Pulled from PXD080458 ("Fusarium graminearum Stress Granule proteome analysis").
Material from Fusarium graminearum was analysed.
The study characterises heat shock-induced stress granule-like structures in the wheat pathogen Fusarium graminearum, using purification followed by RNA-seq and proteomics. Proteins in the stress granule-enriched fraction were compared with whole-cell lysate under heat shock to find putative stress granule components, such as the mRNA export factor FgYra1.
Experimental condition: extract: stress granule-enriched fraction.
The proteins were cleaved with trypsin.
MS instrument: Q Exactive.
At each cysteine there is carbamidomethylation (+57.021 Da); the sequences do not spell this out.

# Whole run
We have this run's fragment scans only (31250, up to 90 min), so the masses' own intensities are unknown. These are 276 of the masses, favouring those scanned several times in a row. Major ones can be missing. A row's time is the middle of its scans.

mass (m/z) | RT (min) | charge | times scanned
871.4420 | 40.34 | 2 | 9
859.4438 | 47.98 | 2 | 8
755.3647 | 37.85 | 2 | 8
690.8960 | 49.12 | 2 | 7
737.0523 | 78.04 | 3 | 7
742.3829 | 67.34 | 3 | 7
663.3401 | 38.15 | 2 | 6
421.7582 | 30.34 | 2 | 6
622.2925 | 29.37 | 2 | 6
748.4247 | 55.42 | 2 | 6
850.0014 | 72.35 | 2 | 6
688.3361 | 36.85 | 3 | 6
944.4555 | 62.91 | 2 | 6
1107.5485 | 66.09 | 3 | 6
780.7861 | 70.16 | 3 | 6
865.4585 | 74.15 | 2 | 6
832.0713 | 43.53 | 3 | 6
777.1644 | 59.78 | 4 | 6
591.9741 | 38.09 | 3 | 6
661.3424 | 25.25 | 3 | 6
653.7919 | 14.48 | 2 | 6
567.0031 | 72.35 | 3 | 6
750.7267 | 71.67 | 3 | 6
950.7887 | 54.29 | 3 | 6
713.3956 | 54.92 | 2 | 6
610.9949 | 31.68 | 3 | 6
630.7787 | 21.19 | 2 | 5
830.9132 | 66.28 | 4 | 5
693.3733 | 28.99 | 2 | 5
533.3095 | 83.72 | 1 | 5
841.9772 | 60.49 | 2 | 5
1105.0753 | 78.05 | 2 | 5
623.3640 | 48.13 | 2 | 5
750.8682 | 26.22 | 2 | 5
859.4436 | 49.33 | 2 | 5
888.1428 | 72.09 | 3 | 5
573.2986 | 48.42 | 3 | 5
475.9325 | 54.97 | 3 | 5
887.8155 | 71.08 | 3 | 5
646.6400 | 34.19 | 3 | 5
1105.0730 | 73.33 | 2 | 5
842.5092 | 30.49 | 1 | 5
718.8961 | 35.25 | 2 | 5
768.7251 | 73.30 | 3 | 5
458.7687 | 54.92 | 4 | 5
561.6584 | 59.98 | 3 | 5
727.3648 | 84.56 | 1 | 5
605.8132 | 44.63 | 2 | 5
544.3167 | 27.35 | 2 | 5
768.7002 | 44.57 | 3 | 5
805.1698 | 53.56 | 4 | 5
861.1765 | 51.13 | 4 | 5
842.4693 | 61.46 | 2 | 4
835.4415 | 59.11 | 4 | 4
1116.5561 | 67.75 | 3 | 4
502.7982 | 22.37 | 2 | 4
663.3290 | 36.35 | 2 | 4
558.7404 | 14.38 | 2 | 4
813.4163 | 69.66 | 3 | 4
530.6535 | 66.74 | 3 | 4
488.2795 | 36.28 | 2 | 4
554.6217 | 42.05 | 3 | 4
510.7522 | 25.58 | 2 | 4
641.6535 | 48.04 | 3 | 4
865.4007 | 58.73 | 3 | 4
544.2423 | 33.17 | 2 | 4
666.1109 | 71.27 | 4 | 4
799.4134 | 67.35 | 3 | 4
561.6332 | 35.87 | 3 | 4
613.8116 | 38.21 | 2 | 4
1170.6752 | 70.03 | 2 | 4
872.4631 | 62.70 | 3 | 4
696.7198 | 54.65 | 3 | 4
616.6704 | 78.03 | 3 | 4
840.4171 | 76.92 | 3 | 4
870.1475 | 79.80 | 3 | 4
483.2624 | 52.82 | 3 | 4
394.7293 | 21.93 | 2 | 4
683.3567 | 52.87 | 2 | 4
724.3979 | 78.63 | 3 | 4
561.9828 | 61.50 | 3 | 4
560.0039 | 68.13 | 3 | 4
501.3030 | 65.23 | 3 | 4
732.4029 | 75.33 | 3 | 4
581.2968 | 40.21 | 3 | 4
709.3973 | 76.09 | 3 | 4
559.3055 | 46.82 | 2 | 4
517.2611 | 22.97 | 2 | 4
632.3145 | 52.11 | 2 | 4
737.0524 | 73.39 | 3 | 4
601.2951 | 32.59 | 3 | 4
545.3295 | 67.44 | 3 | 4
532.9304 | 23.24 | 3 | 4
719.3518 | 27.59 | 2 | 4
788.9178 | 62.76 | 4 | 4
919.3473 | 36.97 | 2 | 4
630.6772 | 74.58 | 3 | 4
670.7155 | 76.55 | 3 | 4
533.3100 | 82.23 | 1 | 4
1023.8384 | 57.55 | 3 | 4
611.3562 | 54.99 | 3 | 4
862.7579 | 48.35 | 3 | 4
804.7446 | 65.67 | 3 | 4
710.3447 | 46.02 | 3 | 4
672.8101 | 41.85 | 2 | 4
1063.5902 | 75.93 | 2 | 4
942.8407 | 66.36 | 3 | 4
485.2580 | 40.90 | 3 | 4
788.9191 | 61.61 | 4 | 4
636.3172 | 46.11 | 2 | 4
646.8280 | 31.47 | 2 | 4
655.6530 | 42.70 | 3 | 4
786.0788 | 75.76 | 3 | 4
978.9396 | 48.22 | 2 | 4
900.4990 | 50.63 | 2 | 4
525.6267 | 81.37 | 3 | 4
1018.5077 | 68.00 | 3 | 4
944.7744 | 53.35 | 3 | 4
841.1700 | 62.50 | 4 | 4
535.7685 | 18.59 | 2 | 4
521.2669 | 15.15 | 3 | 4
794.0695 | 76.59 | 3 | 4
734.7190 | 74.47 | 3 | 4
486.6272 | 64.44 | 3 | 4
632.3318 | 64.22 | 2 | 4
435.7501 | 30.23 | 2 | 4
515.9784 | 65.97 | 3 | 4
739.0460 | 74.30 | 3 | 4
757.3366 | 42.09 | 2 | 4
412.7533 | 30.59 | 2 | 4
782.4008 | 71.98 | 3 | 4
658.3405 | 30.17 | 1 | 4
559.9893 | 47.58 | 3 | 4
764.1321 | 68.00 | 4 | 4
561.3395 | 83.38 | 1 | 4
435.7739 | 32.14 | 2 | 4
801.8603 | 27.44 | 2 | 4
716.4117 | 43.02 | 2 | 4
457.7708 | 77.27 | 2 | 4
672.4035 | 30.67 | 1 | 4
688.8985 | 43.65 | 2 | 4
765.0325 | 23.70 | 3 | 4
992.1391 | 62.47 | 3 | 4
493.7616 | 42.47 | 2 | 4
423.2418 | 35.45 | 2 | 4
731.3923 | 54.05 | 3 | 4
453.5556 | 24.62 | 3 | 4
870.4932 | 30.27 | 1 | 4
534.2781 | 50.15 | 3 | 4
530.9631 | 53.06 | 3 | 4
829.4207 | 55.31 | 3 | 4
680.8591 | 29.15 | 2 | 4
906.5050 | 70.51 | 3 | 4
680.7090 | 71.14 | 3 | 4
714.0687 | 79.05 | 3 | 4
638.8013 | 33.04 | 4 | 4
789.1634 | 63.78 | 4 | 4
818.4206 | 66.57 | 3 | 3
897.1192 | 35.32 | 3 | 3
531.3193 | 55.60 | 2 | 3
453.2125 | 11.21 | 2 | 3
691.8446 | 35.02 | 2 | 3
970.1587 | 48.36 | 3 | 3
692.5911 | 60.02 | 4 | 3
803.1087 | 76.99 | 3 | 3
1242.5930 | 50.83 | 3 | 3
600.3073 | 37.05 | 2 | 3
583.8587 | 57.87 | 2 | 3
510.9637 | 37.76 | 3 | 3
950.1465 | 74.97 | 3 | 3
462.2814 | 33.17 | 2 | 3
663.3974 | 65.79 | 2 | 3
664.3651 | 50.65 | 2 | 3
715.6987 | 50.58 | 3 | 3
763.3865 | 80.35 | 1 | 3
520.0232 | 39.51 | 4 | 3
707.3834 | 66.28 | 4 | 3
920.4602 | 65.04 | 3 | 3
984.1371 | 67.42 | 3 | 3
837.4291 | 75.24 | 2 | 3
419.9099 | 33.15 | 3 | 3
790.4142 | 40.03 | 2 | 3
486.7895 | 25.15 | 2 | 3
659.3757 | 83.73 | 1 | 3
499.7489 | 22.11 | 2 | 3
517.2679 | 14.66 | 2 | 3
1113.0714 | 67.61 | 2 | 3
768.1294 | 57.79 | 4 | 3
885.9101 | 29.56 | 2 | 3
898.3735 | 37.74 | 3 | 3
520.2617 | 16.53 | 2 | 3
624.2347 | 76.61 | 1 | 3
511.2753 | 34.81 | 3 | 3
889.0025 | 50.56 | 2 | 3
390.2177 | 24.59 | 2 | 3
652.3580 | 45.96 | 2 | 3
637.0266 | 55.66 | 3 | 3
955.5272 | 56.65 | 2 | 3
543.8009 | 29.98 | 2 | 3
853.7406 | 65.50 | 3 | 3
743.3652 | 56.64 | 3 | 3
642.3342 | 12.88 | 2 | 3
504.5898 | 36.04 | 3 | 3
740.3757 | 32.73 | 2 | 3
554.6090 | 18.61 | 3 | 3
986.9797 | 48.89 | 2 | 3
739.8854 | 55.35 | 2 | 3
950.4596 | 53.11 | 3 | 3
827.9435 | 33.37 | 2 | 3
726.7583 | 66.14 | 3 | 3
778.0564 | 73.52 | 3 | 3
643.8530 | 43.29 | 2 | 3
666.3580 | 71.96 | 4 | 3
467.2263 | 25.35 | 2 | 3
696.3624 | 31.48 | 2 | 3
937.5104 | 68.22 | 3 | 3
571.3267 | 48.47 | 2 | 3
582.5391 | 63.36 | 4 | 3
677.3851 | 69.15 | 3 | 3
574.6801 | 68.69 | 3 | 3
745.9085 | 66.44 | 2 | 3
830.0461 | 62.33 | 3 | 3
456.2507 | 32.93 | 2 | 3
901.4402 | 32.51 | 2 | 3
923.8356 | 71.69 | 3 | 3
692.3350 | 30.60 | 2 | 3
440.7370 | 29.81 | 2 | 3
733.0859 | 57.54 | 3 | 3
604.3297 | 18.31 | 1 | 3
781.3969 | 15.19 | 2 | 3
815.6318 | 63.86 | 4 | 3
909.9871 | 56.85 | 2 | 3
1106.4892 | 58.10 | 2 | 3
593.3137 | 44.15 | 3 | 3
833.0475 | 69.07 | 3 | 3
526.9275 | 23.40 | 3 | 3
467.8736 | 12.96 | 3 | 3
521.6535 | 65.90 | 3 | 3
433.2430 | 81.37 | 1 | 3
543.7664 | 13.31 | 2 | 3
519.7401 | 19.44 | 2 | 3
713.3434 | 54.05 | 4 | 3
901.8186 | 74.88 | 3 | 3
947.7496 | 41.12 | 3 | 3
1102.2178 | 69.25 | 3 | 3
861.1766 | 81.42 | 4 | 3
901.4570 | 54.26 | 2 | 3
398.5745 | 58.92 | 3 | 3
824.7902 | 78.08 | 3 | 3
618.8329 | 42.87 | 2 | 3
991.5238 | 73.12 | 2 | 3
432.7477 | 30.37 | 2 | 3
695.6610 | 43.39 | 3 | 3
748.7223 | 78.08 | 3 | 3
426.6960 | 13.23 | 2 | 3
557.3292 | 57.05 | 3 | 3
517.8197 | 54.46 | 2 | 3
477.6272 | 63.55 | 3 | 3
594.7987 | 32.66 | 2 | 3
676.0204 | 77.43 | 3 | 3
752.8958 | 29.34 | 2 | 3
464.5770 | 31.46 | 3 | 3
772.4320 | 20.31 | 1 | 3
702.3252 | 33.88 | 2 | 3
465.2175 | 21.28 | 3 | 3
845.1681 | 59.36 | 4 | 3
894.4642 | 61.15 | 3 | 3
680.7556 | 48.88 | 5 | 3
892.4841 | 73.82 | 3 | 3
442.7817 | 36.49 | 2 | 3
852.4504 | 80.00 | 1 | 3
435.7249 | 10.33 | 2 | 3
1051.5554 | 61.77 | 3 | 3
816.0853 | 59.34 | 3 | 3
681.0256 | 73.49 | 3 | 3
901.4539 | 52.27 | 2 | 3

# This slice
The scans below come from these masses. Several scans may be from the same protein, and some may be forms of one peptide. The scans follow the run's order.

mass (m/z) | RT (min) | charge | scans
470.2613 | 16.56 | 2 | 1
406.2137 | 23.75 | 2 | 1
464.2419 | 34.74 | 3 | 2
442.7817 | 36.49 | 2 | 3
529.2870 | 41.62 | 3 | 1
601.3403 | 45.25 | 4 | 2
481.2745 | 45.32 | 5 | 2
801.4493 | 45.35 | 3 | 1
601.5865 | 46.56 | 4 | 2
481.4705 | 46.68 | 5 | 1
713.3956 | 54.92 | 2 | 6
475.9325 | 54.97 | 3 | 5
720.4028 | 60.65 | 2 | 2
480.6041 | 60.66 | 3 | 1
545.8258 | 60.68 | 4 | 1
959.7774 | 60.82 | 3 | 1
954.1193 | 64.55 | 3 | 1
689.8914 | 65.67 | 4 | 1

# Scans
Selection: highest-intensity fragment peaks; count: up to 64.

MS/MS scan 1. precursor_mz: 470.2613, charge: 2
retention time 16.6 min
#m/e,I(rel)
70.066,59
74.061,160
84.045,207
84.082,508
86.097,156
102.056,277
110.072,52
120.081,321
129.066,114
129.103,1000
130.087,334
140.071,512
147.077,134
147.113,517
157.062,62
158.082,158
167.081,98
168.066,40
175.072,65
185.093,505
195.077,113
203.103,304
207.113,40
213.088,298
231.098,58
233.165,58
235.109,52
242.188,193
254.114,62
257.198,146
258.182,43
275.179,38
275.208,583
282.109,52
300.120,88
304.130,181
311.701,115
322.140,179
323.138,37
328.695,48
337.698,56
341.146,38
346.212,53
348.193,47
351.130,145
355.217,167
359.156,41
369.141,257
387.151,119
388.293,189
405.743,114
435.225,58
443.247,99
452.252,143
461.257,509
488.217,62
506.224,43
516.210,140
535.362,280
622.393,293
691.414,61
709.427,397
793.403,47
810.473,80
Peak labels:
74.06: imm. T
84.05: imm. E-H2O
84.08: imm. K-NH3
86.10: imm. L/I
102.06: a1
120.08: imm. F
129.10: y1-H2O
130.09: y1-NH3
147.08: internal-SS-CO
147.11: y1
157.06: internal-SS-H2O
175.07: internal-SS
203.10: a2
207.11: internal-SF-CO
213.09: b2-H2O
231.10: b2
235.11: internal-SF
242.19: internal-IK
257.20: y2-H2O
258.18: y2-NH3
275.21: y2
300.12: b3-H2O
304.13: internal-SSF-H2O
311.70: y5 2+
322.14: internal-SSF
346.21: y6-H2O 2+
348.19: internal-SFI
355.22: y6 2+
387.15: b4-H2O
388.29: y3
405.74: y7 2+
435.23: internal-SSFI
461.26: parent-H2O 2+
535.36: y4
622.39: y5
691.41: y6-H2O
709.43: y6
810.47: y7
Match: ETSSFIKK, probability 0.99

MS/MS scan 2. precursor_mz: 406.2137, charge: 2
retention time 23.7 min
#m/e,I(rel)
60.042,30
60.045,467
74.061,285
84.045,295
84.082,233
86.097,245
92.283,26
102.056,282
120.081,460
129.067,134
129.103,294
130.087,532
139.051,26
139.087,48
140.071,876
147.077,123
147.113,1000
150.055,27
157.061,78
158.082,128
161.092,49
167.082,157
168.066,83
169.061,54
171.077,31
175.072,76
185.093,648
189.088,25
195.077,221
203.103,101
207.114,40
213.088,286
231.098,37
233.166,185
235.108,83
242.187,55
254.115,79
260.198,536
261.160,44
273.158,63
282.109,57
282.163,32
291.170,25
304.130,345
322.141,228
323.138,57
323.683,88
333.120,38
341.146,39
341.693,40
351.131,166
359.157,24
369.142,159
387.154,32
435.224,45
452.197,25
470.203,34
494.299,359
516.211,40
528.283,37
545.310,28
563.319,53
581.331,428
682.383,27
Against scan 1, the neutral mass is about 128.10 Da lighter. Shared peaks include that scan's b2 and y1. Moved by the same mass, divided by the ion's charge: scan 1's y3 to 260.20 (y2 here), y5 to 494.30 (y4 here), y6 to 581.33 (y5 here), y6 2+ to 291.17 (y5 2+ here), y7 to 682.38 (y6 here).
Peak labels:
60.05: imm. S
74.06: imm. T
84.05: imm. E-H2O
84.08: imm. K-NH3
86.10: imm. L/I
102.06: a1
120.08: imm. F
129.10: y1-H2O
130.09: y1-NH3
147.08: internal-SS-CO
147.11: y1
157.06: internal-SS-H2O
161.09: internal-TS-CO
171.08: internal-TS-H2O
175.07: internal-SS
189.09: internal-TS
203.10: a2
207.11: internal-SF-CO
213.09: b2-H2O
231.10: b2
233.17: internal-FI-CO
235.11: internal-SF
242.19: y2-H2O
260.20: y2
261.16: internal-FI
282.16: y5-H2O 2+
291.17: y5 2+
304.13: internal-SSF-H2O
322.14: internal-SSF
341.69: y6 2+
387.15: b4-H2O
435.22: internal-SSFI
494.30: y4
563.32: y5-H2O
581.33: y5
682.38: y6
Match: ETSSFIK, probability 0.98

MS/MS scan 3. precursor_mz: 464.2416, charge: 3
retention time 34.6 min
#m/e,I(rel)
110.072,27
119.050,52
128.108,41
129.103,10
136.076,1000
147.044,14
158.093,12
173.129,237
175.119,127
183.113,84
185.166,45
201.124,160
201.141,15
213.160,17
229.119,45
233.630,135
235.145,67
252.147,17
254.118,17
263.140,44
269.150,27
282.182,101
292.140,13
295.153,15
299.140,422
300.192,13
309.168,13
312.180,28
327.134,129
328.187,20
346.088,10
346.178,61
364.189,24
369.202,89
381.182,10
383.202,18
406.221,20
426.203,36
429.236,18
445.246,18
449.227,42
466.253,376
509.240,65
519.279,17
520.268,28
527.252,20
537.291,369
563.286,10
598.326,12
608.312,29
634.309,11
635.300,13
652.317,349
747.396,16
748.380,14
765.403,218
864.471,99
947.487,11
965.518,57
Peak labels:
110.07: imm. H
136.08: imm. Y
158.09: y1-NH3
173.13: internal-VT-CO
175.12: y1
183.11: internal-VT-H2O
185.17: internal-VI-CO
201.12: internal-VT
213.16: internal-VI
229.12: internal-ID
233.63: y4 2+
235.15: internal-YV-CO
263.14: internal-YV
269.15: y5 2+
282.18: internal-VTV-H2O
292.14: internal-PGH
295.15: y2-NH3
299.14: a2
300.19: internal-VTV
312.18: y2
327.13: b2
328.19: internal-VID
346.18: internal-YVT-H2O
364.19: internal-YVT
369.20: y3
383.20: y7 2+
426.20: b3
429.24: internal-TVID
449.23: y4-NH3
466.25: y4
509.24: b4-H2O
520.27: y5-NH3
527.25: b4
537.29: y5
608.31: b5-H2O
634.31: y6-H2O
652.32: y6
747.40: y7-H2O
748.38: y7-NH3
765.40: y7
864.47: y8
965.52: y9
Match: YYVTVIDAPGHR, probability 0.99

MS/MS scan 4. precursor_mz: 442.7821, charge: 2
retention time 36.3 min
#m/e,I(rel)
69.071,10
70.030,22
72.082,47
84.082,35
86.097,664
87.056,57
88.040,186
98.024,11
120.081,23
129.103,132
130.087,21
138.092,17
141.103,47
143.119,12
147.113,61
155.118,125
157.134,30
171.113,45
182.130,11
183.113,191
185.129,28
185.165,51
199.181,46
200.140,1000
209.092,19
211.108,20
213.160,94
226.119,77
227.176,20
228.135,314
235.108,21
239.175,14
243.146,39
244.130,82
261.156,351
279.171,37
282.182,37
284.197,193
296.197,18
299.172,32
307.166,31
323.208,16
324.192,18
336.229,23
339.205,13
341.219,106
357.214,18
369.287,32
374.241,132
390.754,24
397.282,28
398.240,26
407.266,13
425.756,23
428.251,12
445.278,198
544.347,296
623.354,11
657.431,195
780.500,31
Peak labels:
72.08: imm. V
84.08: imm. K-NH3
86.10: imm. L/I
87.06: a1
129.10: y1-H2O
130.09: y1-NH3
143.12: internal-VA-CO
147.11: y1
157.13: internal-AI-CO
171.11: internal-VA
185.13: internal-AI
185.17: internal-IV-CO
199.18: internal-LI-CO
200.14: a2
211.11: b2-NH3
213.16: internal-IV
227.18: internal-LI
228.14: b2
243.15: y2-H2O
244.13: y2-NH3
261.16: y2
284.20: internal-IVA
299.17: internal-AIN
323.21: b3-H2O
324.19: b3-NH3
341.22: b3
357.21: y3-NH3
374.24: y3
397.28: internal-LIVA
398.24: internal-VAIN
428.25: y4-NH3
445.28: y4
544.35: y5
657.43: y6
Match: NLIVAINK, probability 0.99

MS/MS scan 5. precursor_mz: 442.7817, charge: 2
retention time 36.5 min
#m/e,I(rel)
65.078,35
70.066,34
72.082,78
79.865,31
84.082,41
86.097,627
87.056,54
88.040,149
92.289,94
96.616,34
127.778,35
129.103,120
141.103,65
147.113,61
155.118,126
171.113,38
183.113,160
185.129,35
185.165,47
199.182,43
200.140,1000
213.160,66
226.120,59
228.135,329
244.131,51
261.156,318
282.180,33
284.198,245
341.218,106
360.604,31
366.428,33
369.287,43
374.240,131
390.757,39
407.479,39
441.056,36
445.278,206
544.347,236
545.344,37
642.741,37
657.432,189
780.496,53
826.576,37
The same precursor as scan 4 and at about the same time. Shared peaks include scan 4's b2, b3, y1, y2, y3, y4, y5 and y6.
Peak labels:
72.08: imm. V
84.08: imm. K-NH3
86.10: imm. L/I
87.06: a1
129.10: y1-H2O
147.11: y1
171.11: internal-VA
185.13: internal-AI
185.17: internal-IV-CO
200.14: a2
213.16: internal-IV
228.14: b2
244.13: y2-NH3
261.16: y2
284.20: internal-IVA
341.22: b3
374.24: y3
445.28: y4
544.35: y5
657.43: y6
Match: NLIVAINK, probability 0.99

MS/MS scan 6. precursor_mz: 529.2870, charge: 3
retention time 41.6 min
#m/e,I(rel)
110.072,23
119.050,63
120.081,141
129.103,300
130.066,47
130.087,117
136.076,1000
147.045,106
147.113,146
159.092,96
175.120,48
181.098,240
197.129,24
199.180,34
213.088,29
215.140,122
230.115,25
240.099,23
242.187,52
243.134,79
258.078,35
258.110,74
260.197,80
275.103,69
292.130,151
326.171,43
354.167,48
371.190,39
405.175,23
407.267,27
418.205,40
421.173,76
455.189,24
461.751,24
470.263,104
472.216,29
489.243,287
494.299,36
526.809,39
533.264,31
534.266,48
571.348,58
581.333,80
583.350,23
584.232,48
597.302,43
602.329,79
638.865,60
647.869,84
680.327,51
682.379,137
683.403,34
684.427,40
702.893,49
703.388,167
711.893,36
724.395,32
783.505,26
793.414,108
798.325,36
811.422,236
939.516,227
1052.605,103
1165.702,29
Relative to scan 2, the neutral mass is about 774.43 Da heavier. The peaks in common include that scan's y1, y2, y4, y5 and y6.
Peak labels:
120.08: imm. F
129.10: y1-H2O
130.09: y1-NH3
136.08: imm. Y
147.11: y1
215.14: internal-EI-CO
230.12: internal-QE-CO
240.10: internal-QE-H2O
242.19: y2-H2O
243.13: internal-EI
258.11: internal-QE
260.20: y2
275.10: b2-NH3
292.13: b2
407.27: y3
421.17: b3
461.75: y8-NH3 2+
470.26: y8 2+
494.30: y4
526.81: y9 2+
581.33: y5
583.35: y10 2+
638.87: y11-H2O 2+
647.87: y11 2+
682.38: y6
702.89: y12-H2O 2+
703.39: y12-NH3 2+
711.89: y12 2+
793.41: y7-H2O
811.42: y7
939.52: y8
1052.61: y9
Match: YQEIIKETSSFIK, probability 0.99

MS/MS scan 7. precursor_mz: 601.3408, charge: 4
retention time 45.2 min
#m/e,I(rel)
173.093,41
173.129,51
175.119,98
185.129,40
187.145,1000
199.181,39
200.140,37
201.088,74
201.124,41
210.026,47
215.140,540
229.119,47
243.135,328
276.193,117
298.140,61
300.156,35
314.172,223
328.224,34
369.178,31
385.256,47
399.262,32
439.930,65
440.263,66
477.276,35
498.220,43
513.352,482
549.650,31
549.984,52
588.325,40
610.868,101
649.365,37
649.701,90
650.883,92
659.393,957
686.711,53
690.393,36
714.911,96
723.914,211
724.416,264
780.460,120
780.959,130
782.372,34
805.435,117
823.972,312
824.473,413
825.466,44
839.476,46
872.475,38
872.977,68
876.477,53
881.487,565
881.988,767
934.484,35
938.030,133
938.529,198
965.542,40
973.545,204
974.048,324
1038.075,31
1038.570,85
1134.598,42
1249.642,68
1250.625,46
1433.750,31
Peak labels:
173.09: internal-EA-CO
173.13: internal-SI-CO
175.12: y1
185.13: internal-AI
187.15: a2
201.09: internal-EA
201.12: internal-SI
215.14: b2
229.12: internal-ID
243.14: internal-LE
300.16: internal-AID
314.17: internal-LEA
328.22: b3
385.26: y3
439.93: y11 3+
440.26: y11 3+ iso1
513.35: y4
549.65: y14 3+
549.98: y14 3+ iso1
610.87: y10 2+
649.37: y17 3+
650.88: y11-NH3 2+
659.39: y11 2+
714.91: y12-H2O 2+
723.91: y12 2+
724.42: y6-H2O
780.46: y13 2+
780.96: y13 2+ iso1
823.97: y14 2+
824.47: y14 2+ iso1
839.48: y7
872.48: y15-H2O 2+
872.98: y15-NH3 2+
881.49: y15 2+
881.99: y15 2+ iso1
938.03: y16 2+
938.53: b9-H2O
973.55: y17 2+
974.05: y17 2+ iso1
1038.08: y18 2+
Match: TLLEAIDSIEPPKRPNDKPLR, probability 0.99

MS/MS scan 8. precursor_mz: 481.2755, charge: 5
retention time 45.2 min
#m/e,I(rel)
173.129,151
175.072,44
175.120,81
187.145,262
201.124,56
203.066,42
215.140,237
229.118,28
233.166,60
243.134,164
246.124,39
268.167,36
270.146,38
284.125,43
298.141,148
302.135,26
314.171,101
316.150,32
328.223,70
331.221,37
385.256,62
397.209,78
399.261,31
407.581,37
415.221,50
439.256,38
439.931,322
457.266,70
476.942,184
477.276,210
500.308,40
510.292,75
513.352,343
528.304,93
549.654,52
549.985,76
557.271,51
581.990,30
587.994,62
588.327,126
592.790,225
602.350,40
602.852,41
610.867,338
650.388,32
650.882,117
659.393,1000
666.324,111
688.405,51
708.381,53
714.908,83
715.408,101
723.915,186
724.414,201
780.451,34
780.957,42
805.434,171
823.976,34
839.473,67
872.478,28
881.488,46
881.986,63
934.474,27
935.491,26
The same neutral mass as scan 7, at another charge and at about the same time. The peaks in common include scan 7's y10 2+, y11 2+, y11 3+, y12 2+, y13 2+, y14 2+, y14 3+ and y15 2+.
Peak labels:
173.13: internal-SI-CO
175.07: internal-DS-CO
175.12: y1
187.15: a2
201.12: internal-SI
203.07: internal-DS
215.14: b2
229.12: internal-ID
243.13: internal-LE
298.14: internal-IDS-H2O
314.17: internal-LEA
316.15: internal-IDS
328.22: b3
385.26: y3
407.58: y10 3+
439.26: b4-H2O
439.93: y11 3+
457.27: b4
500.31: a5
510.29: b5-H2O
513.35: y4
528.30: b5
549.65: y14 3+
549.99: y14 3+ iso1
587.99: y15 3+
588.33: y15 3+ iso1
602.35: y10-NH3 2+
602.85: y10-NH3 2+ iso1
610.87: y10 2+
650.39: y11-H2O 2+
650.88: y11-NH3 2+
659.39: y11 2+
708.38: internal-PKRPND
714.91: y12-H2O 2+
715.41: y12-NH3 2+
723.92: y12 2+
724.41: y6-H2O
780.45: y13 2+
780.96: y13 2+ iso1
823.98: y14 2+
839.47: y7
872.48: y15-H2O 2+
881.49: y15 2+
881.99: y15 2+ iso1
Match: TLLEAIDSIEPPKRPNDKPLR, probability 0.99

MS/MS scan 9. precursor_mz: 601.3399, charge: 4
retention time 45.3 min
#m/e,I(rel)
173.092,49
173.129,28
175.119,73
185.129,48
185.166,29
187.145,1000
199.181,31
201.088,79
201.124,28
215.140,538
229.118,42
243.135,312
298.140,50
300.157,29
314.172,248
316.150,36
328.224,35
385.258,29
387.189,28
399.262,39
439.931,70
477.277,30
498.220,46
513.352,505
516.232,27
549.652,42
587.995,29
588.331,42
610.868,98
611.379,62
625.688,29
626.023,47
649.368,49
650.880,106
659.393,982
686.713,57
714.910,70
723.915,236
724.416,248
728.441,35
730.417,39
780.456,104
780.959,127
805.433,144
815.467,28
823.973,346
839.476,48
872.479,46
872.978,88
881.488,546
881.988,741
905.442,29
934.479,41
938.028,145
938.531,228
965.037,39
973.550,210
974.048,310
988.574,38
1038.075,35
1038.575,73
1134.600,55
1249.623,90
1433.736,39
Same precursor as scan 7 and at about the same time. The peaks in common include scan 7's y13 2+, y14 2+, y14 3+, y15 2+, y16 2+, y17 2+, y17 3+ and y18 2+.
Peak labels:
173.09: internal-EA-CO
173.13: internal-SI-CO
175.12: y1
185.13: internal-AI
187.15: a2
201.09: internal-EA
201.12: internal-SI
215.14: b2
229.12: internal-ID
243.14: internal-LE
298.14: internal-IDS-H2O
300.16: internal-AID
314.17: internal-LEA
316.15: internal-IDS
328.22: b3
385.26: y3
387.19: internal-AIDS
439.93: y11 3+
513.35: y4
549.65: y14 3+
588.00: y15 3+
588.33: y15 3+ iso1
610.87: y10 2+
625.69: y16 3+
626.02: y16 3+ iso1
649.37: y17 3+
650.88: y11-NH3 2+
659.39: y11 2+
714.91: y12-H2O 2+
723.92: y12 2+
724.42: y6-H2O
780.46: y13 2+
780.96: y13 2+ iso1
815.47: y14-NH3 2+
823.97: y14 2+
839.48: y7
872.48: y15-H2O 2+
872.98: y15-NH3 2+
881.49: y15 2+
881.99: y15 2+ iso1
938.03: y16 2+
938.53: b9-H2O
965.04: y17-NH3 2+
973.55: y17 2+
974.05: y17 2+ iso1
1038.08: y18 2+
1038.58: y18 2+ iso1
Match: TLLEAIDSIEPPKRPNDKPLR, probability 0.99

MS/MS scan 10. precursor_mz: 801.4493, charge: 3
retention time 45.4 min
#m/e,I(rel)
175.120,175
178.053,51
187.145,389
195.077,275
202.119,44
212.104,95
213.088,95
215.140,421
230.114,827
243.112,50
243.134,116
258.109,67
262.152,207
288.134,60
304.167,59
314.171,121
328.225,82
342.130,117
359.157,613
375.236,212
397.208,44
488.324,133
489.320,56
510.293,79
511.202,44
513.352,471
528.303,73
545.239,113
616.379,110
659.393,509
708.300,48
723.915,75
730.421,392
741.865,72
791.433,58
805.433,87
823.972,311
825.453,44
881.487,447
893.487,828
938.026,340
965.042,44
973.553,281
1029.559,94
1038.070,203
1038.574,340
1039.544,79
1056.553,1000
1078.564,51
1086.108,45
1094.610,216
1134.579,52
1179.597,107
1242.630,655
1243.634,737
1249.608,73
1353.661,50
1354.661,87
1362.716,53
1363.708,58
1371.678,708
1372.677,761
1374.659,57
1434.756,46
The same neutral mass as scan 9, in a different charge state and at about the same time. Shared peaks include that scan's y4, y11 2+, y12 2+, y14 2+, y15 2+, y16 2+, y17 2+ and y18 2+.
Peak labels:
175.12: y1
187.15: a2
215.14: b2
314.17: internal-LEA
328.23: b3
510.29: b5-H2O
513.35: y4
528.30: b5
659.39: y11 2+
723.92: y12 2+
823.97: y14 2+
881.49: y15 2+
938.03: y16 2+
965.04: y17-NH3 2+
973.55: y17 2+
1029.56: y18-NH3 2+
1038.07: y18 2+
1038.57: y18 2+ iso1
1094.61: y19 2+
Match: TLLEAIDSIEPPKRPNDKPLR, probability 0.99
Probable second peptide in the scan: TQEWYYNQIISR (2+, m/z 800.89): b2 230.11, y2 262.15, b3 359.16, y3 375.24, y4 488.32, b4 545.24, y5 616.38, b5 708.30, y6 730.42, y7 893.49, y8 1056.55, y9 1242.63, y10 1371.68

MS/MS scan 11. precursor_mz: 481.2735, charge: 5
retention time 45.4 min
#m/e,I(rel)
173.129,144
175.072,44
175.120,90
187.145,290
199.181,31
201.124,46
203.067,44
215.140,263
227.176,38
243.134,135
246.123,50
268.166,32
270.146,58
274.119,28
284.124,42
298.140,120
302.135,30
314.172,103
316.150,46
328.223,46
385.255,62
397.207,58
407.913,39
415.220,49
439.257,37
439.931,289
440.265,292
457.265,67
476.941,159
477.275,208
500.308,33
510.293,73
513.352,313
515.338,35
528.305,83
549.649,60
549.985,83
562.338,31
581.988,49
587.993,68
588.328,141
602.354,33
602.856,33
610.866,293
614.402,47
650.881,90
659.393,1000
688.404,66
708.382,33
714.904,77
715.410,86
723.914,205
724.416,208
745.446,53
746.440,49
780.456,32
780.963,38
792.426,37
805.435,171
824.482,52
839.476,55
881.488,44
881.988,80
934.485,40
The same neutral mass as scan 9, at another charge and at about the same time. Shared peaks include that scan's y10 2+, y11 2+, y11 3+, y12 2+, y13 2+, y14 3+, y15 2+ and y15 3+.
Peak labels:
173.13: internal-SI-CO
175.07: internal-DS-CO
175.12: y1
187.15: a2
199.18: internal-LL-CO
201.12: internal-SI
203.07: internal-DS
215.14: b2
227.18: internal-LL
243.13: internal-LE
298.14: internal-IDS-H2O
314.17: internal-LEA
316.15: internal-IDS
328.22: b3
385.26: y3
439.26: b4-H2O
439.93: y11 3+
440.27: y11 3+ iso1
457.27: b4
500.31: a5
510.29: b5-H2O
513.35: y4
528.31: b5
549.65: y14 3+
549.99: y14 3+ iso1
562.34: y9 2+
587.99: y15 3+
588.33: y15 3+ iso1
602.35: y10-NH3 2+
602.86: y10-NH3 2+ iso1
610.87: y10 2+
650.88: y11-NH3 2+
659.39: y11 2+
708.38: internal-PKRPND
714.90: y12-H2O 2+
715.41: y12-H2O 2+ iso1
723.91: y12 2+
724.42: y6-H2O
780.46: y13 2+
780.96: y13 2+ iso1
839.48: y7
881.49: y15 2+
881.99: y15 2+ iso1
Match: TLLEAIDSIEPPKRPNDKPLR, probability 0.99

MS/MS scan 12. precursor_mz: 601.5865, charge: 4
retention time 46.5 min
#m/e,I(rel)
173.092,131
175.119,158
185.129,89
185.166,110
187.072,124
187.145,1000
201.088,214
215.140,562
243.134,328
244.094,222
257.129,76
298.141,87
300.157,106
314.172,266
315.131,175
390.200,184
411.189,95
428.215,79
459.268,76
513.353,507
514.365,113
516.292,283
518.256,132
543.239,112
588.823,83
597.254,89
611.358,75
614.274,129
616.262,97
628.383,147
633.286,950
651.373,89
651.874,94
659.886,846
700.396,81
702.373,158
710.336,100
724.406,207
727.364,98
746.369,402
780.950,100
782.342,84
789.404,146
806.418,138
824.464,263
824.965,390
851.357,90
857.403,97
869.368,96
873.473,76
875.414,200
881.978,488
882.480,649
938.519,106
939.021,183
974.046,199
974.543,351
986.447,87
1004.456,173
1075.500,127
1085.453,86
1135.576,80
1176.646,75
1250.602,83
Against scan 8, this peptide measures about 0.98 Da heavier. Shared peaks include that scan's b2, y1 and y4. Shifted by that mass, divided by the ion's charge: scan 8's y10 2+ to 611.36, y11 2+ to 659.89, y12 2+ to 724.41, y13 2+ to 780.95, y14 2+ to 824.46.
Peak labels:
175.12: y1
187.15: a2
215.14: b2
300.16: internal-AID
314.17: internal-LEA
513.35: y4
611.36: y10 2+
628.38: y5
651.37: y11-NH3 2+
651.87: y11-NH3 2+ iso1
659.89: y11 2+
724.41: y12 2+
780.95: y13 2+
824.46: y14 2+
824.97: y14 2+ iso1
873.47: y15-NH3 2+
881.98: y15 2+
882.48: y15 2+ iso1
938.52: y16 2+
939.02: y16 2+ iso1
974.05: y17 2+
974.54: y17 2+ iso1
Match: TLLEAIDSIEPPKRPN[+0.9840]DKPLR, probability 0.90

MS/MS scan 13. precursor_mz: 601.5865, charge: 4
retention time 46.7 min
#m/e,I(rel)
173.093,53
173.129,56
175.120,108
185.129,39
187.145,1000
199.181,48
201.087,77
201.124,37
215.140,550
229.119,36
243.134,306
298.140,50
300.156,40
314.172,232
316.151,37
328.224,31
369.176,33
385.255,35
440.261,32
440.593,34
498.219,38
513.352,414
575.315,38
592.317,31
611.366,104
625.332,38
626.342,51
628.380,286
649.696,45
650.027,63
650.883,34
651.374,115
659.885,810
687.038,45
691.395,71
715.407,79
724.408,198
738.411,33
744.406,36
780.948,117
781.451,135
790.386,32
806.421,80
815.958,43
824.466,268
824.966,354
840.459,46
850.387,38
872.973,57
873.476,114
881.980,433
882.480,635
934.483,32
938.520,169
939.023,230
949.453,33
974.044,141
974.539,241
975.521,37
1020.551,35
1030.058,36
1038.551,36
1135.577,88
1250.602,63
The same precursor as scan 12 and at about the same time. Shared peaks include that scan's y5, y11 2+, y12 2+, y13 2+, y14 2+, y15 2+, y16 2+ and y17 2+.
Peak labels:
173.09: internal-EA-CO
173.13: internal-SI-CO
175.12: y1
185.13: internal-AI
187.15: a2
201.09: internal-EA
201.12: internal-SI
215.14: b2
229.12: internal-ID
243.13: internal-LE
298.14: internal-IDS-H2O
300.16: internal-AID
314.17: internal-LEA
316.15: internal-IDS
328.22: b3
385.26: y3
440.26: y11 3+
440.59: y11 3+ iso1
513.35: y4
628.38: y5
649.70: y17 3+
650.03: y17 3+ iso1
650.88: y11-H2O 2+
651.37: y11-NH3 2+
659.89: y11 2+
691.40: internal-PPKRPN[+0.9840]
715.41: y12-H2O 2+
724.41: y12 2+
738.41: b7-H2O
780.95: y13 2+
781.45: y13 2+ iso1
815.96: y14-NH3 2+
824.47: y14 2+
824.97: y14 2+ iso1
840.46: y7
872.97: y15-H2O 2+
873.48: y15-H2O 2+ iso1
881.98: y15 2+
882.48: y15 2+ iso1
938.52: y16 2+
939.02: y16 2+ iso1
974.04: y17 2+
974.54: y17 2+ iso1
Match: TLLEAIDSIEPPKRPN[+0.9840]DKPLR, probability 0.98

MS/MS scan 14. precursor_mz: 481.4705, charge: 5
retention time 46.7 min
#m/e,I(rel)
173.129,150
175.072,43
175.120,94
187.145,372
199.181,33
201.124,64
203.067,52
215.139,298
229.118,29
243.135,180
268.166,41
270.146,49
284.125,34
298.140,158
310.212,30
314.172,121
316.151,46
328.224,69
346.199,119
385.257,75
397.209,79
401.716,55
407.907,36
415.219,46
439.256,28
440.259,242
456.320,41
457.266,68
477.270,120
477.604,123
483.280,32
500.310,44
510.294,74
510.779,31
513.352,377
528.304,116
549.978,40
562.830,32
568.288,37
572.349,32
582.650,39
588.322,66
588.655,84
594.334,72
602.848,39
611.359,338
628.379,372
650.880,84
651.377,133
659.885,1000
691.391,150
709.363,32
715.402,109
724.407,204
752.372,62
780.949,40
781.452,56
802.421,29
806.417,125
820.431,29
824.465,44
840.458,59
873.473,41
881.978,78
Same neutral mass as scan 12, at another charge and at about the same time. Recurring here: that scan's y4, y5, y10 2+, y11 2+, y12 2+, y13 2+, y14 2+ and y15 2+.
Peak labels:
173.13: internal-SI-CO
175.07: internal-DS-CO
175.12: y1
187.15: a2
201.12: internal-SI
203.07: internal-DS
215.14: b2
229.12: internal-ID
243.14: internal-LE
298.14: internal-IDS-H2O
310.21: b3-H2O
314.17: internal-LEA
316.15: internal-IDS
328.22: b3
385.26: y3
407.91: y10 3+
439.26: b4-H2O
440.26: y11 3+
457.27: b4
500.31: a5
510.29: b5-H2O
513.35: y4
528.30: b5
549.98: y14 3+
562.83: y9 2+
588.32: y15 3+
588.66: y15 3+ iso1
594.33: internal-PKRPN[+0.9840]
602.85: y10-NH3 2+
611.36: y10 2+
628.38: y5
650.88: y11-H2O 2+
651.38: y11-NH3 2+
659.89: y11 2+
691.39: internal-PPKRPN[+0.9840]
709.36: internal-PKRPN[+0.9840]D
715.40: y12-H2O 2+
724.41: y12 2+
780.95: y13 2+
781.45: y13 2+ iso1
824.47: y14 2+
840.46: y7
873.47: y15-NH3 2+
881.98: y15 2+
Match: TLLEAIDSIEPPKRPN[+0.9840]DKPLR, probability 0.98

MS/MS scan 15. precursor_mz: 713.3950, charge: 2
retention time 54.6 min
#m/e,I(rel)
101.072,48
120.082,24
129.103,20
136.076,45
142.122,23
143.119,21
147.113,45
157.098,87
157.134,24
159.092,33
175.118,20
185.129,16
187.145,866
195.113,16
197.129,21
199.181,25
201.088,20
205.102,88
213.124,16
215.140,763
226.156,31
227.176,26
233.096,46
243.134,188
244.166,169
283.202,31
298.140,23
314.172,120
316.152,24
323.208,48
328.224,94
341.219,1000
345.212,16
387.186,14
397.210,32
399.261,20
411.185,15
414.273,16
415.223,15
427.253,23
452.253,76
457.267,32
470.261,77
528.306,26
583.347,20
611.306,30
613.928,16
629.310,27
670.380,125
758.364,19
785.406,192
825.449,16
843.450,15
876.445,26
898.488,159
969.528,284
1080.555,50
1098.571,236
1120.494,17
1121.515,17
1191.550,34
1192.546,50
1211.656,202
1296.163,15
Relative to scan 10, this peptide measures about 976.55 Da lighter. Recurring here: scan 10's b2, b3 and b5.
Peak labels:
129.10: y1-H2O
147.11: y1
157.13: internal-AI-CO
185.13: internal-AI
187.15: a2
195.11: internal-PP
197.13: b2-H2O
199.18: internal-LL-CO
201.09: internal-EA
215.14: b2
226.16: y2-H2O
227.18: internal-LL
243.13: internal-LE
244.17: y2
298.14: internal-IDS-H2O
314.17: internal-LEA
316.15: internal-IDS
323.21: y3-H2O
328.22: b3
341.22: y3
387.19: internal-AIDS
427.25: internal-LLEA
452.25: y4-H2O
457.27: b4
470.26: y4
528.31: b5
583.35: y5
670.38: y6
785.41: y7
843.45: b8
898.49: y8
969.53: y9
1080.56: y10-H2O
1098.57: y10
1211.66: y11
Match: TLLEAIDSIEPPK, probability 0.99

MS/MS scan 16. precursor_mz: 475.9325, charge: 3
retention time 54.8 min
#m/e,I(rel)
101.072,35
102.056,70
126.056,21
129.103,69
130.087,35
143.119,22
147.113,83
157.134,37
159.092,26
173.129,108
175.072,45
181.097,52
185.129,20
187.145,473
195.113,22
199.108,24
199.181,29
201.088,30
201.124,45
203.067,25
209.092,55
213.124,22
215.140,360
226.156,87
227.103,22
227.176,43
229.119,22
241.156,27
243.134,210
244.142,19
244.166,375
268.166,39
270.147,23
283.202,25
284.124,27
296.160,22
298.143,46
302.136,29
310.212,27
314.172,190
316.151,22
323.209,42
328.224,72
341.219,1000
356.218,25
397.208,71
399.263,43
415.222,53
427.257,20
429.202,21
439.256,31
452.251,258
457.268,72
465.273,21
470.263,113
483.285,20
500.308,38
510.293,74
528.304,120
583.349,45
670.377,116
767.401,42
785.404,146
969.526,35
The same neutral mass as scan 15, in a different charge state and at about the same time. The peaks in common include scan 15's y1, y2, y3, y4, y5, y6, y7 and y9.
Peak labels:
102.06: imm. E
129.10: y1-H2O
130.09: y1-NH3
147.11: y1
157.13: internal-AI-CO
173.13: internal-SI-CO
175.07: internal-DS-CO
185.13: internal-AI
187.15: a2
195.11: internal-PP
199.11: internal-EP-CO
199.18: internal-LL-CO
201.09: internal-EA
201.12: internal-SI
203.07: internal-DS
209.09: internal-EP-H2O
215.14: b2
226.16: y2-H2O
227.10: internal-EP
227.18: internal-LL
229.12: internal-ID
243.13: internal-LE
244.17: y2
296.16: internal-LEA-H2O
298.14: internal-IDS-H2O
310.21: b3-H2O
314.17: internal-LEA
316.15: internal-IDS
323.21: y3-H2O
328.22: b3
341.22: y3
356.22: internal-LLE
427.26: internal-LLEA
429.20: internal-EAID
439.26: b4-H2O
452.25: y4-H2O
457.27: b4
470.26: y4
500.31: a5
510.29: b5-H2O
528.30: b5
583.35: y5
670.38: y6
767.40: y7-H2O
785.40: y7
969.53: y9
Match: TLLEAIDSIEPPK, probability 0.99

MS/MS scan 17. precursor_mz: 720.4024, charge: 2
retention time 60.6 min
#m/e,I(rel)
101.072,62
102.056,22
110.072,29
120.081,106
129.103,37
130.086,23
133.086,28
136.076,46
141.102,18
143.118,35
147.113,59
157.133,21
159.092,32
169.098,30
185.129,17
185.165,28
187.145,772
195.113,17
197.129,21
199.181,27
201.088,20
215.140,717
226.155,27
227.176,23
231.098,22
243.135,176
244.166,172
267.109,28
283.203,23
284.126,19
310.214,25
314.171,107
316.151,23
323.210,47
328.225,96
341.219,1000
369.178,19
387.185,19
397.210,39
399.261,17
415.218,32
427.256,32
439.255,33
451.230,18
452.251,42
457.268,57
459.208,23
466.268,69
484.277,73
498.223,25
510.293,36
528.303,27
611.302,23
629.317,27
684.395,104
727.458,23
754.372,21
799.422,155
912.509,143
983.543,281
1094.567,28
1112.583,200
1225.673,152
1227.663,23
Against scan 16, this peptide measures about 14.01 Da heavier. Shared peaks include that scan's b2, b3, b4, b5, y1, y2 and y3. Moved by the same mass: scan 16's y4 to 484.28, y6 to 684.40, y7 to 799.42, y9 to 983.54.
Peak labels:
102.06: imm. E
129.10: y1-H2O
130.09: y1-NH3
147.11: y1
157.13: internal-AI-CO
185.13: internal-AI
187.15: a2
195.11: internal-PP
197.13: b2-H2O
199.18: internal-LL-CO
201.09: internal-EA
215.14: b2
226.16: y2-H2O
227.18: internal-LL
243.14: internal-LE
244.17: y2
310.21: b3-H2O
314.17: internal-LEA
316.15: internal-IDS
323.21: y3-H2O
328.23: b3
341.22: y3
387.19: internal-AIDS
427.26: internal-LLEA
439.26: b4-H2O
457.27: b4
459.21: internal-DSIE[+14.0157]
466.27: y4-H2O
484.28: y4
510.29: b5-H2O
528.30: b5
684.40: y6
799.42: y7
912.51: y8
983.54: y9
1094.57: y10-H2O
1112.58: y10
1225.67: y11
Match: TLLEAIDSIE[+14.0157]PPK, probability 0.90

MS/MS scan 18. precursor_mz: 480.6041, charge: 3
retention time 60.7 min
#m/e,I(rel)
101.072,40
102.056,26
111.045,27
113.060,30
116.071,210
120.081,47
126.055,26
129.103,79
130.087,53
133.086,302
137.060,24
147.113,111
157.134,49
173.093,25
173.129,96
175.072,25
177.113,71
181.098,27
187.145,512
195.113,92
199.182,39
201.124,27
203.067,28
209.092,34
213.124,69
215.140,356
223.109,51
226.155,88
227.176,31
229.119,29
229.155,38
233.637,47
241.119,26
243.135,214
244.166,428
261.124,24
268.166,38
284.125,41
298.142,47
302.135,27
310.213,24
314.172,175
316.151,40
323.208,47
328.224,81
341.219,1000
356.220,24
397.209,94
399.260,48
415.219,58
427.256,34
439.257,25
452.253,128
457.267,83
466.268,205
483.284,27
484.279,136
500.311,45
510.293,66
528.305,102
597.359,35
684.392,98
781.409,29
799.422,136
The same neutral mass as scan 17, at another charge and at about the same time. The peaks in common include that scan's b4, b5, y1, y2, y3, y4, y6 and y7.
Peak labels:
102.06: imm. E
129.10: y1-H2O
130.09: y1-NH3
147.11: y1
173.13: internal-SI-CO
175.07: internal-DS-CO
187.15: a2
195.11: internal-PP
199.18: internal-LL-CO
201.12: internal-SI
203.07: internal-DS
213.12: internal-E[+14.0157]P-CO
215.14: b2
223.11: internal-E[+14.0157]P-H2O
226.16: y2-H2O
227.18: internal-LL
229.12: internal-ID
233.64: y4-H2O 2+
241.12: internal-E[+14.0157]P
243.14: internal-LE
244.17: y2
298.14: internal-IDS-H2O
310.21: b3-H2O
314.17: internal-LEA
316.15: internal-IDS
323.21: y3-H2O
328.22: b3
341.22: y3
356.22: internal-LLE
427.26: internal-LLEA
439.26: b4-H2O
457.27: b4
466.27: y4-H2O
484.28: y4
500.31: a5
510.29: b5-H2O
528.31: b5
597.36: y5
684.39: y6
781.41: y7-H2O
799.42: y7
Match: TLLEAIDSIE[+14.0157]PPK, probability 0.90

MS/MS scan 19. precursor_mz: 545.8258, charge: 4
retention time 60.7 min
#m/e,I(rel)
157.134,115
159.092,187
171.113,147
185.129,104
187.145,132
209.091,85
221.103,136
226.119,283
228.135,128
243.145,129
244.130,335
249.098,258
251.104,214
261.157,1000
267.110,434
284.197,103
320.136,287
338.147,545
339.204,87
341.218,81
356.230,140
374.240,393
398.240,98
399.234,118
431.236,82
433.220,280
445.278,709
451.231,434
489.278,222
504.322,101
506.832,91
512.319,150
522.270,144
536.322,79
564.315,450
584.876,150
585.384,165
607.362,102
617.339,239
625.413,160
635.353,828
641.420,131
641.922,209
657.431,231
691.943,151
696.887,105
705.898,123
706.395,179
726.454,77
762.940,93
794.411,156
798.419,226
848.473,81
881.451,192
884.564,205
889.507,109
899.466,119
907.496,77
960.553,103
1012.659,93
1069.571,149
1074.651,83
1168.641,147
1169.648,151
Relative to scan 4, this peptide measures about 1295.72 Da heavier. The peaks in common include that scan's y2, y3, y4 and y6.
Peak labels:
157.13: internal-AL-CO
171.11: internal-LG
185.13: internal-AL
226.12: b4 2+
228.14: internal-NL
243.15: y2-H2O
244.13: y2-NH3
249.10: b2-H2O
261.16: y2
267.11: b2
284.20: internal-IVA
320.14: b3-H2O
338.15: b3
341.22: internal-NLI
356.23: y3-H2O
374.24: y3
398.24: internal-VAIN
399.23: internal-GVKN
433.22: b4-H2O
445.28: y4
451.23: b4
506.83: y9 2+
536.32: a5
564.32: b5
584.88: y11 2+
607.36: a6
617.34: b6-H2O
635.35: b6
641.42: y12 2+
657.43: y6
691.94: y13 2+
696.89: b13-H2O 2+
705.90: b13 2+
706.40: b13 2+ iso1
798.42: b7
881.45: b8-H2O
884.56: y8
899.47: b8
1012.66: y9
1069.57: b10
1168.64: b11
1169.65: b11 iso1
Match: EHALLAYTLGVKNLIVAINK, probability 0.99

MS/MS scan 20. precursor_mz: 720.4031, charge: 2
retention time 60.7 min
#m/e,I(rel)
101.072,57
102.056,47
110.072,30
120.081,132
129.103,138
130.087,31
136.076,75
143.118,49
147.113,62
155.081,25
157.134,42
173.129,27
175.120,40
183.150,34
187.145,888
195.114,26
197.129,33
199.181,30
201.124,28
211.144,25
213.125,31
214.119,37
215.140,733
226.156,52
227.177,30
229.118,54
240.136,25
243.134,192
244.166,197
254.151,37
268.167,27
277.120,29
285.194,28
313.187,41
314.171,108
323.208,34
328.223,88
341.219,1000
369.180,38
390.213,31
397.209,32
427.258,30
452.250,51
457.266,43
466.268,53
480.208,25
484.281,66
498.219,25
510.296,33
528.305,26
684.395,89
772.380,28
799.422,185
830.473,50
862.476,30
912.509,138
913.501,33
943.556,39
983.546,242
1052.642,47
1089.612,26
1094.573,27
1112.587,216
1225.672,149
Same neutral mass as scan 18, at another charge and at about the same time. Recurring here: scan 18's b4, b5, y1, y2, y3, y4, y6 and y7.
Peak labels:
102.06: imm. E
129.10: y1-H2O
130.09: y1-NH3
147.11: y1
173.13: internal-SI-CO
187.15: a2
195.11: internal-PP
197.13: b2-H2O
199.18: internal-LL-CO
201.12: internal-SI
215.14: b2
226.16: y2-H2O
227.18: internal-LL
229.12: internal-ID
243.13: internal-LE
244.17: y2
314.17: internal-LEA
323.21: y3-H2O
328.22: b3
341.22: y3
427.26: internal-LLEA
457.27: b4
466.27: y4-H2O
484.28: y4
510.30: b5-H2O
528.31: b5
684.40: y6
799.42: y7
912.51: y8
983.55: y9
1094.57: y10-H2O
1112.59: y10
1225.67: y11
Match: TLLEAIDSIE[+14.0157]PPK, probability 0.90

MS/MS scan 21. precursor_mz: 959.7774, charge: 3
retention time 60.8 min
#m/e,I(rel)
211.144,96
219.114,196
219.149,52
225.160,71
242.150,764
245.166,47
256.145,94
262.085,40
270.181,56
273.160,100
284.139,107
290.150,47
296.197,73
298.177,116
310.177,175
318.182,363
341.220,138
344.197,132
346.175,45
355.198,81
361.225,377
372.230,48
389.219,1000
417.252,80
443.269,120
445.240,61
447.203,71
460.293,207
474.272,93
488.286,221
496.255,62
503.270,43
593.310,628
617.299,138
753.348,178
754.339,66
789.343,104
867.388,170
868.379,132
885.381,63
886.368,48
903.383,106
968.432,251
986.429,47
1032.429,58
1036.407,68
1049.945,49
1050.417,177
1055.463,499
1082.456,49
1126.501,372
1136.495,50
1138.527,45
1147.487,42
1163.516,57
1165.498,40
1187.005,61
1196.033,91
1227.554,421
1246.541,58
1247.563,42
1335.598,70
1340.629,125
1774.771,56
Peak labels:
211.14: internal-PI
219.11: internal-AF
242.15: b3
256.15: internal-PW-CO
262.09: internal-NM[+15.9949]
284.14: internal-PW
298.18: internal-PIS
310.18: y2
318.18: internal-VAF
344.20: internal-FVP
355.20: internal-PISG
361.23: a4
389.22: b4
417.25: internal-VAFV
447.20: internal-PWY
460.29: a5
488.29: b5
496.26: y3
593.31: y4
617.30: internal-PISGFN[+0.9840]
753.35: y5
867.39: y6
968.43: y7
1055.46: y8
1126.50: y9
1187.01: y21-NH3 2+
1227.55: y10
1340.63: y11
Match: AVAFVPISGFN[+0.9840]GDNM[+15.9949]LTASTNCPWYK, probability 0.70; AVAFVPISGFNGDN[+0.9840]M[+15.9949]LTASTNCPWYK, probability 0.20

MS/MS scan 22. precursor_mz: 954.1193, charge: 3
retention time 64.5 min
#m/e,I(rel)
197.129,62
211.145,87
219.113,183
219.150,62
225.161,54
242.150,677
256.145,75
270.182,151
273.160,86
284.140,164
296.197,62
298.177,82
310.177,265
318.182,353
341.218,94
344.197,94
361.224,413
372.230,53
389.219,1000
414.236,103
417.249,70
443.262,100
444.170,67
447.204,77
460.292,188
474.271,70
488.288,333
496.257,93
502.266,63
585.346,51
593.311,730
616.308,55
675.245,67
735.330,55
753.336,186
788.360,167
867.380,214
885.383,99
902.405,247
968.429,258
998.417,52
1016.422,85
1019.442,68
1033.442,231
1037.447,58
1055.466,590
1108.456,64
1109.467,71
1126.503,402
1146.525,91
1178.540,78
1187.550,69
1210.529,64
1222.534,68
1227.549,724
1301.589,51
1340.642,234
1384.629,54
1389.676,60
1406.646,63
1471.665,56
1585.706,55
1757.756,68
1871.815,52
Peak labels:
197.13: internal-VP
211.15: internal-PI
219.11: internal-AF
242.15: b3
256.15: internal-PW-CO
284.14: internal-PW
298.18: internal-PIS
310.18: y2
318.18: internal-VAF
344.20: internal-FVP
361.22: a4
389.22: b4
417.25: internal-VAFV
444.17: internal-CPW
447.20: internal-PWY
460.29: a5
488.29: b5
496.26: y3
502.27: internal-PISGF
585.35: b6
593.31: y4
616.31: internal-PISGFN
753.34: y5
867.38: y6
968.43: y7
1037.45: y8-H2O
1055.47: y8
1109.47: y9-NH3
1126.50: y9
1178.54: y21-NH3 2+
1210.53: y10-NH3
1227.55: y10
1301.59: y23-NH3 2+
1340.64: y11
1389.68: b14
1471.67: y12
1585.71: y13
1757.76: y15
1871.82: y16
Match: AVAFVPISGFNGDNMLTASTNCPWYK, probability 0.99

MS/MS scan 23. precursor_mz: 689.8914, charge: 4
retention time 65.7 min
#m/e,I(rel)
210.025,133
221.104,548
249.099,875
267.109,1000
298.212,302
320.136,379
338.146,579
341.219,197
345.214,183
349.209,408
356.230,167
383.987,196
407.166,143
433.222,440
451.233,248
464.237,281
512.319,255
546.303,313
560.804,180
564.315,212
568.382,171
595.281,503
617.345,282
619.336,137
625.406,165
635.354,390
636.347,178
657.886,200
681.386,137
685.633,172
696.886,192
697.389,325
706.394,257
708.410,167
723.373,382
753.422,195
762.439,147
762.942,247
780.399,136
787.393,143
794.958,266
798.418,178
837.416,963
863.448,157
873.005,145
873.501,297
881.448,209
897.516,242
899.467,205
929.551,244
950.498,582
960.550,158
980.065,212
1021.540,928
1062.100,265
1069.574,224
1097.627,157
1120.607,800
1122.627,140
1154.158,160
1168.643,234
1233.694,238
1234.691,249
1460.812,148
Against scan 19, this peptide measures about 576.26 Da heavier. Shared peaks include that scan's b3, b4, b5, b6, b7, b8, b10 and b11. Shifted by that mass: scan 19's y2 to 837.42 (y7 here), y3 to 950.50 (y8 here), y4 to 1021.54 (y9 here), y6 to 1233.69 (y11 here), y8 to 1460.81 (y13 here).
Peak labels:
249.10: b2-H2O
267.11: b2
298.21: internal-ALL
320.14: b3-H2O
338.15: b3
341.22: internal-NLI
349.21: y3
356.23: internal-KNL
433.22: b4-H2O
451.23: b4
464.24: y4
546.30: b5-H2O
560.80: y10 2+
564.32: b5
595.28: y5
617.35: y11 2+
635.35: b6
685.63: parent-NH3 4+
696.89: b13-H2O 2+
697.39: b13-NH3 2+
723.37: y6
753.42: b14-H2O 2+
762.44: b14 2+
762.94: b14 2+ iso1
780.40: b7-H2O
794.96: y14 2+
798.42: b7
837.42: y7
873.01: y16 2+
873.50: y16 2+ iso1
881.45: b8-H2O
899.47: b8
929.55: y17 2+
950.50: y8
980.07: y18 2+
1021.54: y9
1069.57: b10
1120.61: y10
1168.64: b11
1233.69: y11
1234.69: y11 iso1
1460.81: y13
Match: EHALLAYTLGVKNLIVAINKMDTTK, probability 0.99

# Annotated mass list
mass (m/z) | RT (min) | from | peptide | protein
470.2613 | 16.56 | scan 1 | ETSSFIKK | TEF1
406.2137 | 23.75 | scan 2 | ETSSFIK | TEF1
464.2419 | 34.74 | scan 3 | YYVTVIDAPGHR | TEF1
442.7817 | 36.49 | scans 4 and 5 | NLIVAINK | TEF1
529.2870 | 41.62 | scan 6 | YQEIIKETSSFIK | TEF1
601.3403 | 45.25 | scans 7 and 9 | TLLEAIDSIEPPKRPNDKPLR | TEF1
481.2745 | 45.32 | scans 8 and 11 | TLLEAIDSIEPPKRPNDKPLR | TEF1
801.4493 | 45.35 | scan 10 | TLLEAIDSIEPPKRPNDKPLR | TEF1
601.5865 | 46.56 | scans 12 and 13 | TLLEAIDSIEPPKRPN[+0.9840]DKPLR | TEF1
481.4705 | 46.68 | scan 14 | TLLEAIDSIEPPKRPN[+0.9840]DKPLR | TEF1
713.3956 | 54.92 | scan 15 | TLLEAIDSIEPPK | TEF1
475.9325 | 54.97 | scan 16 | TLLEAIDSIEPPK | TEF1
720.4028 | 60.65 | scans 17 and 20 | TLLEAIDSIE[+14.0157]PPK | TEF1
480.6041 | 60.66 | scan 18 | TLLEAIDSIE[+14.0157]PPK | TEF1
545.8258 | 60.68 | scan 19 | EHALLAYTLGVKNLIVAINK | TEF1
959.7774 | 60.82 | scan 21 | AVAFVPISGFN[+0.9840]GDNM[+15.9949]LTASTNCPWYK (uncertain) | TEF1
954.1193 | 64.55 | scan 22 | AVAFVPISGFNGDNMLTASTNCPWYK | TEF1
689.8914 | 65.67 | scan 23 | EHALLAYTLGVKNLIVAINKMDTTK | TEF1

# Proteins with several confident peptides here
- Scans 1, 2, 3, 4, 5, 6, 7, 8, 9, 10, 11, 12, 13, 14, 15, 16, 17, 18, 19, 20, 21, 22 and 23: 10 peptides of Elongation factor 1-alpha (TEF1, A0A2H3GTB6, Gibberella zeae). These scans cover residues 86-97, 136-160, 166-179, 186-211 and 226-246 of its 460 residues.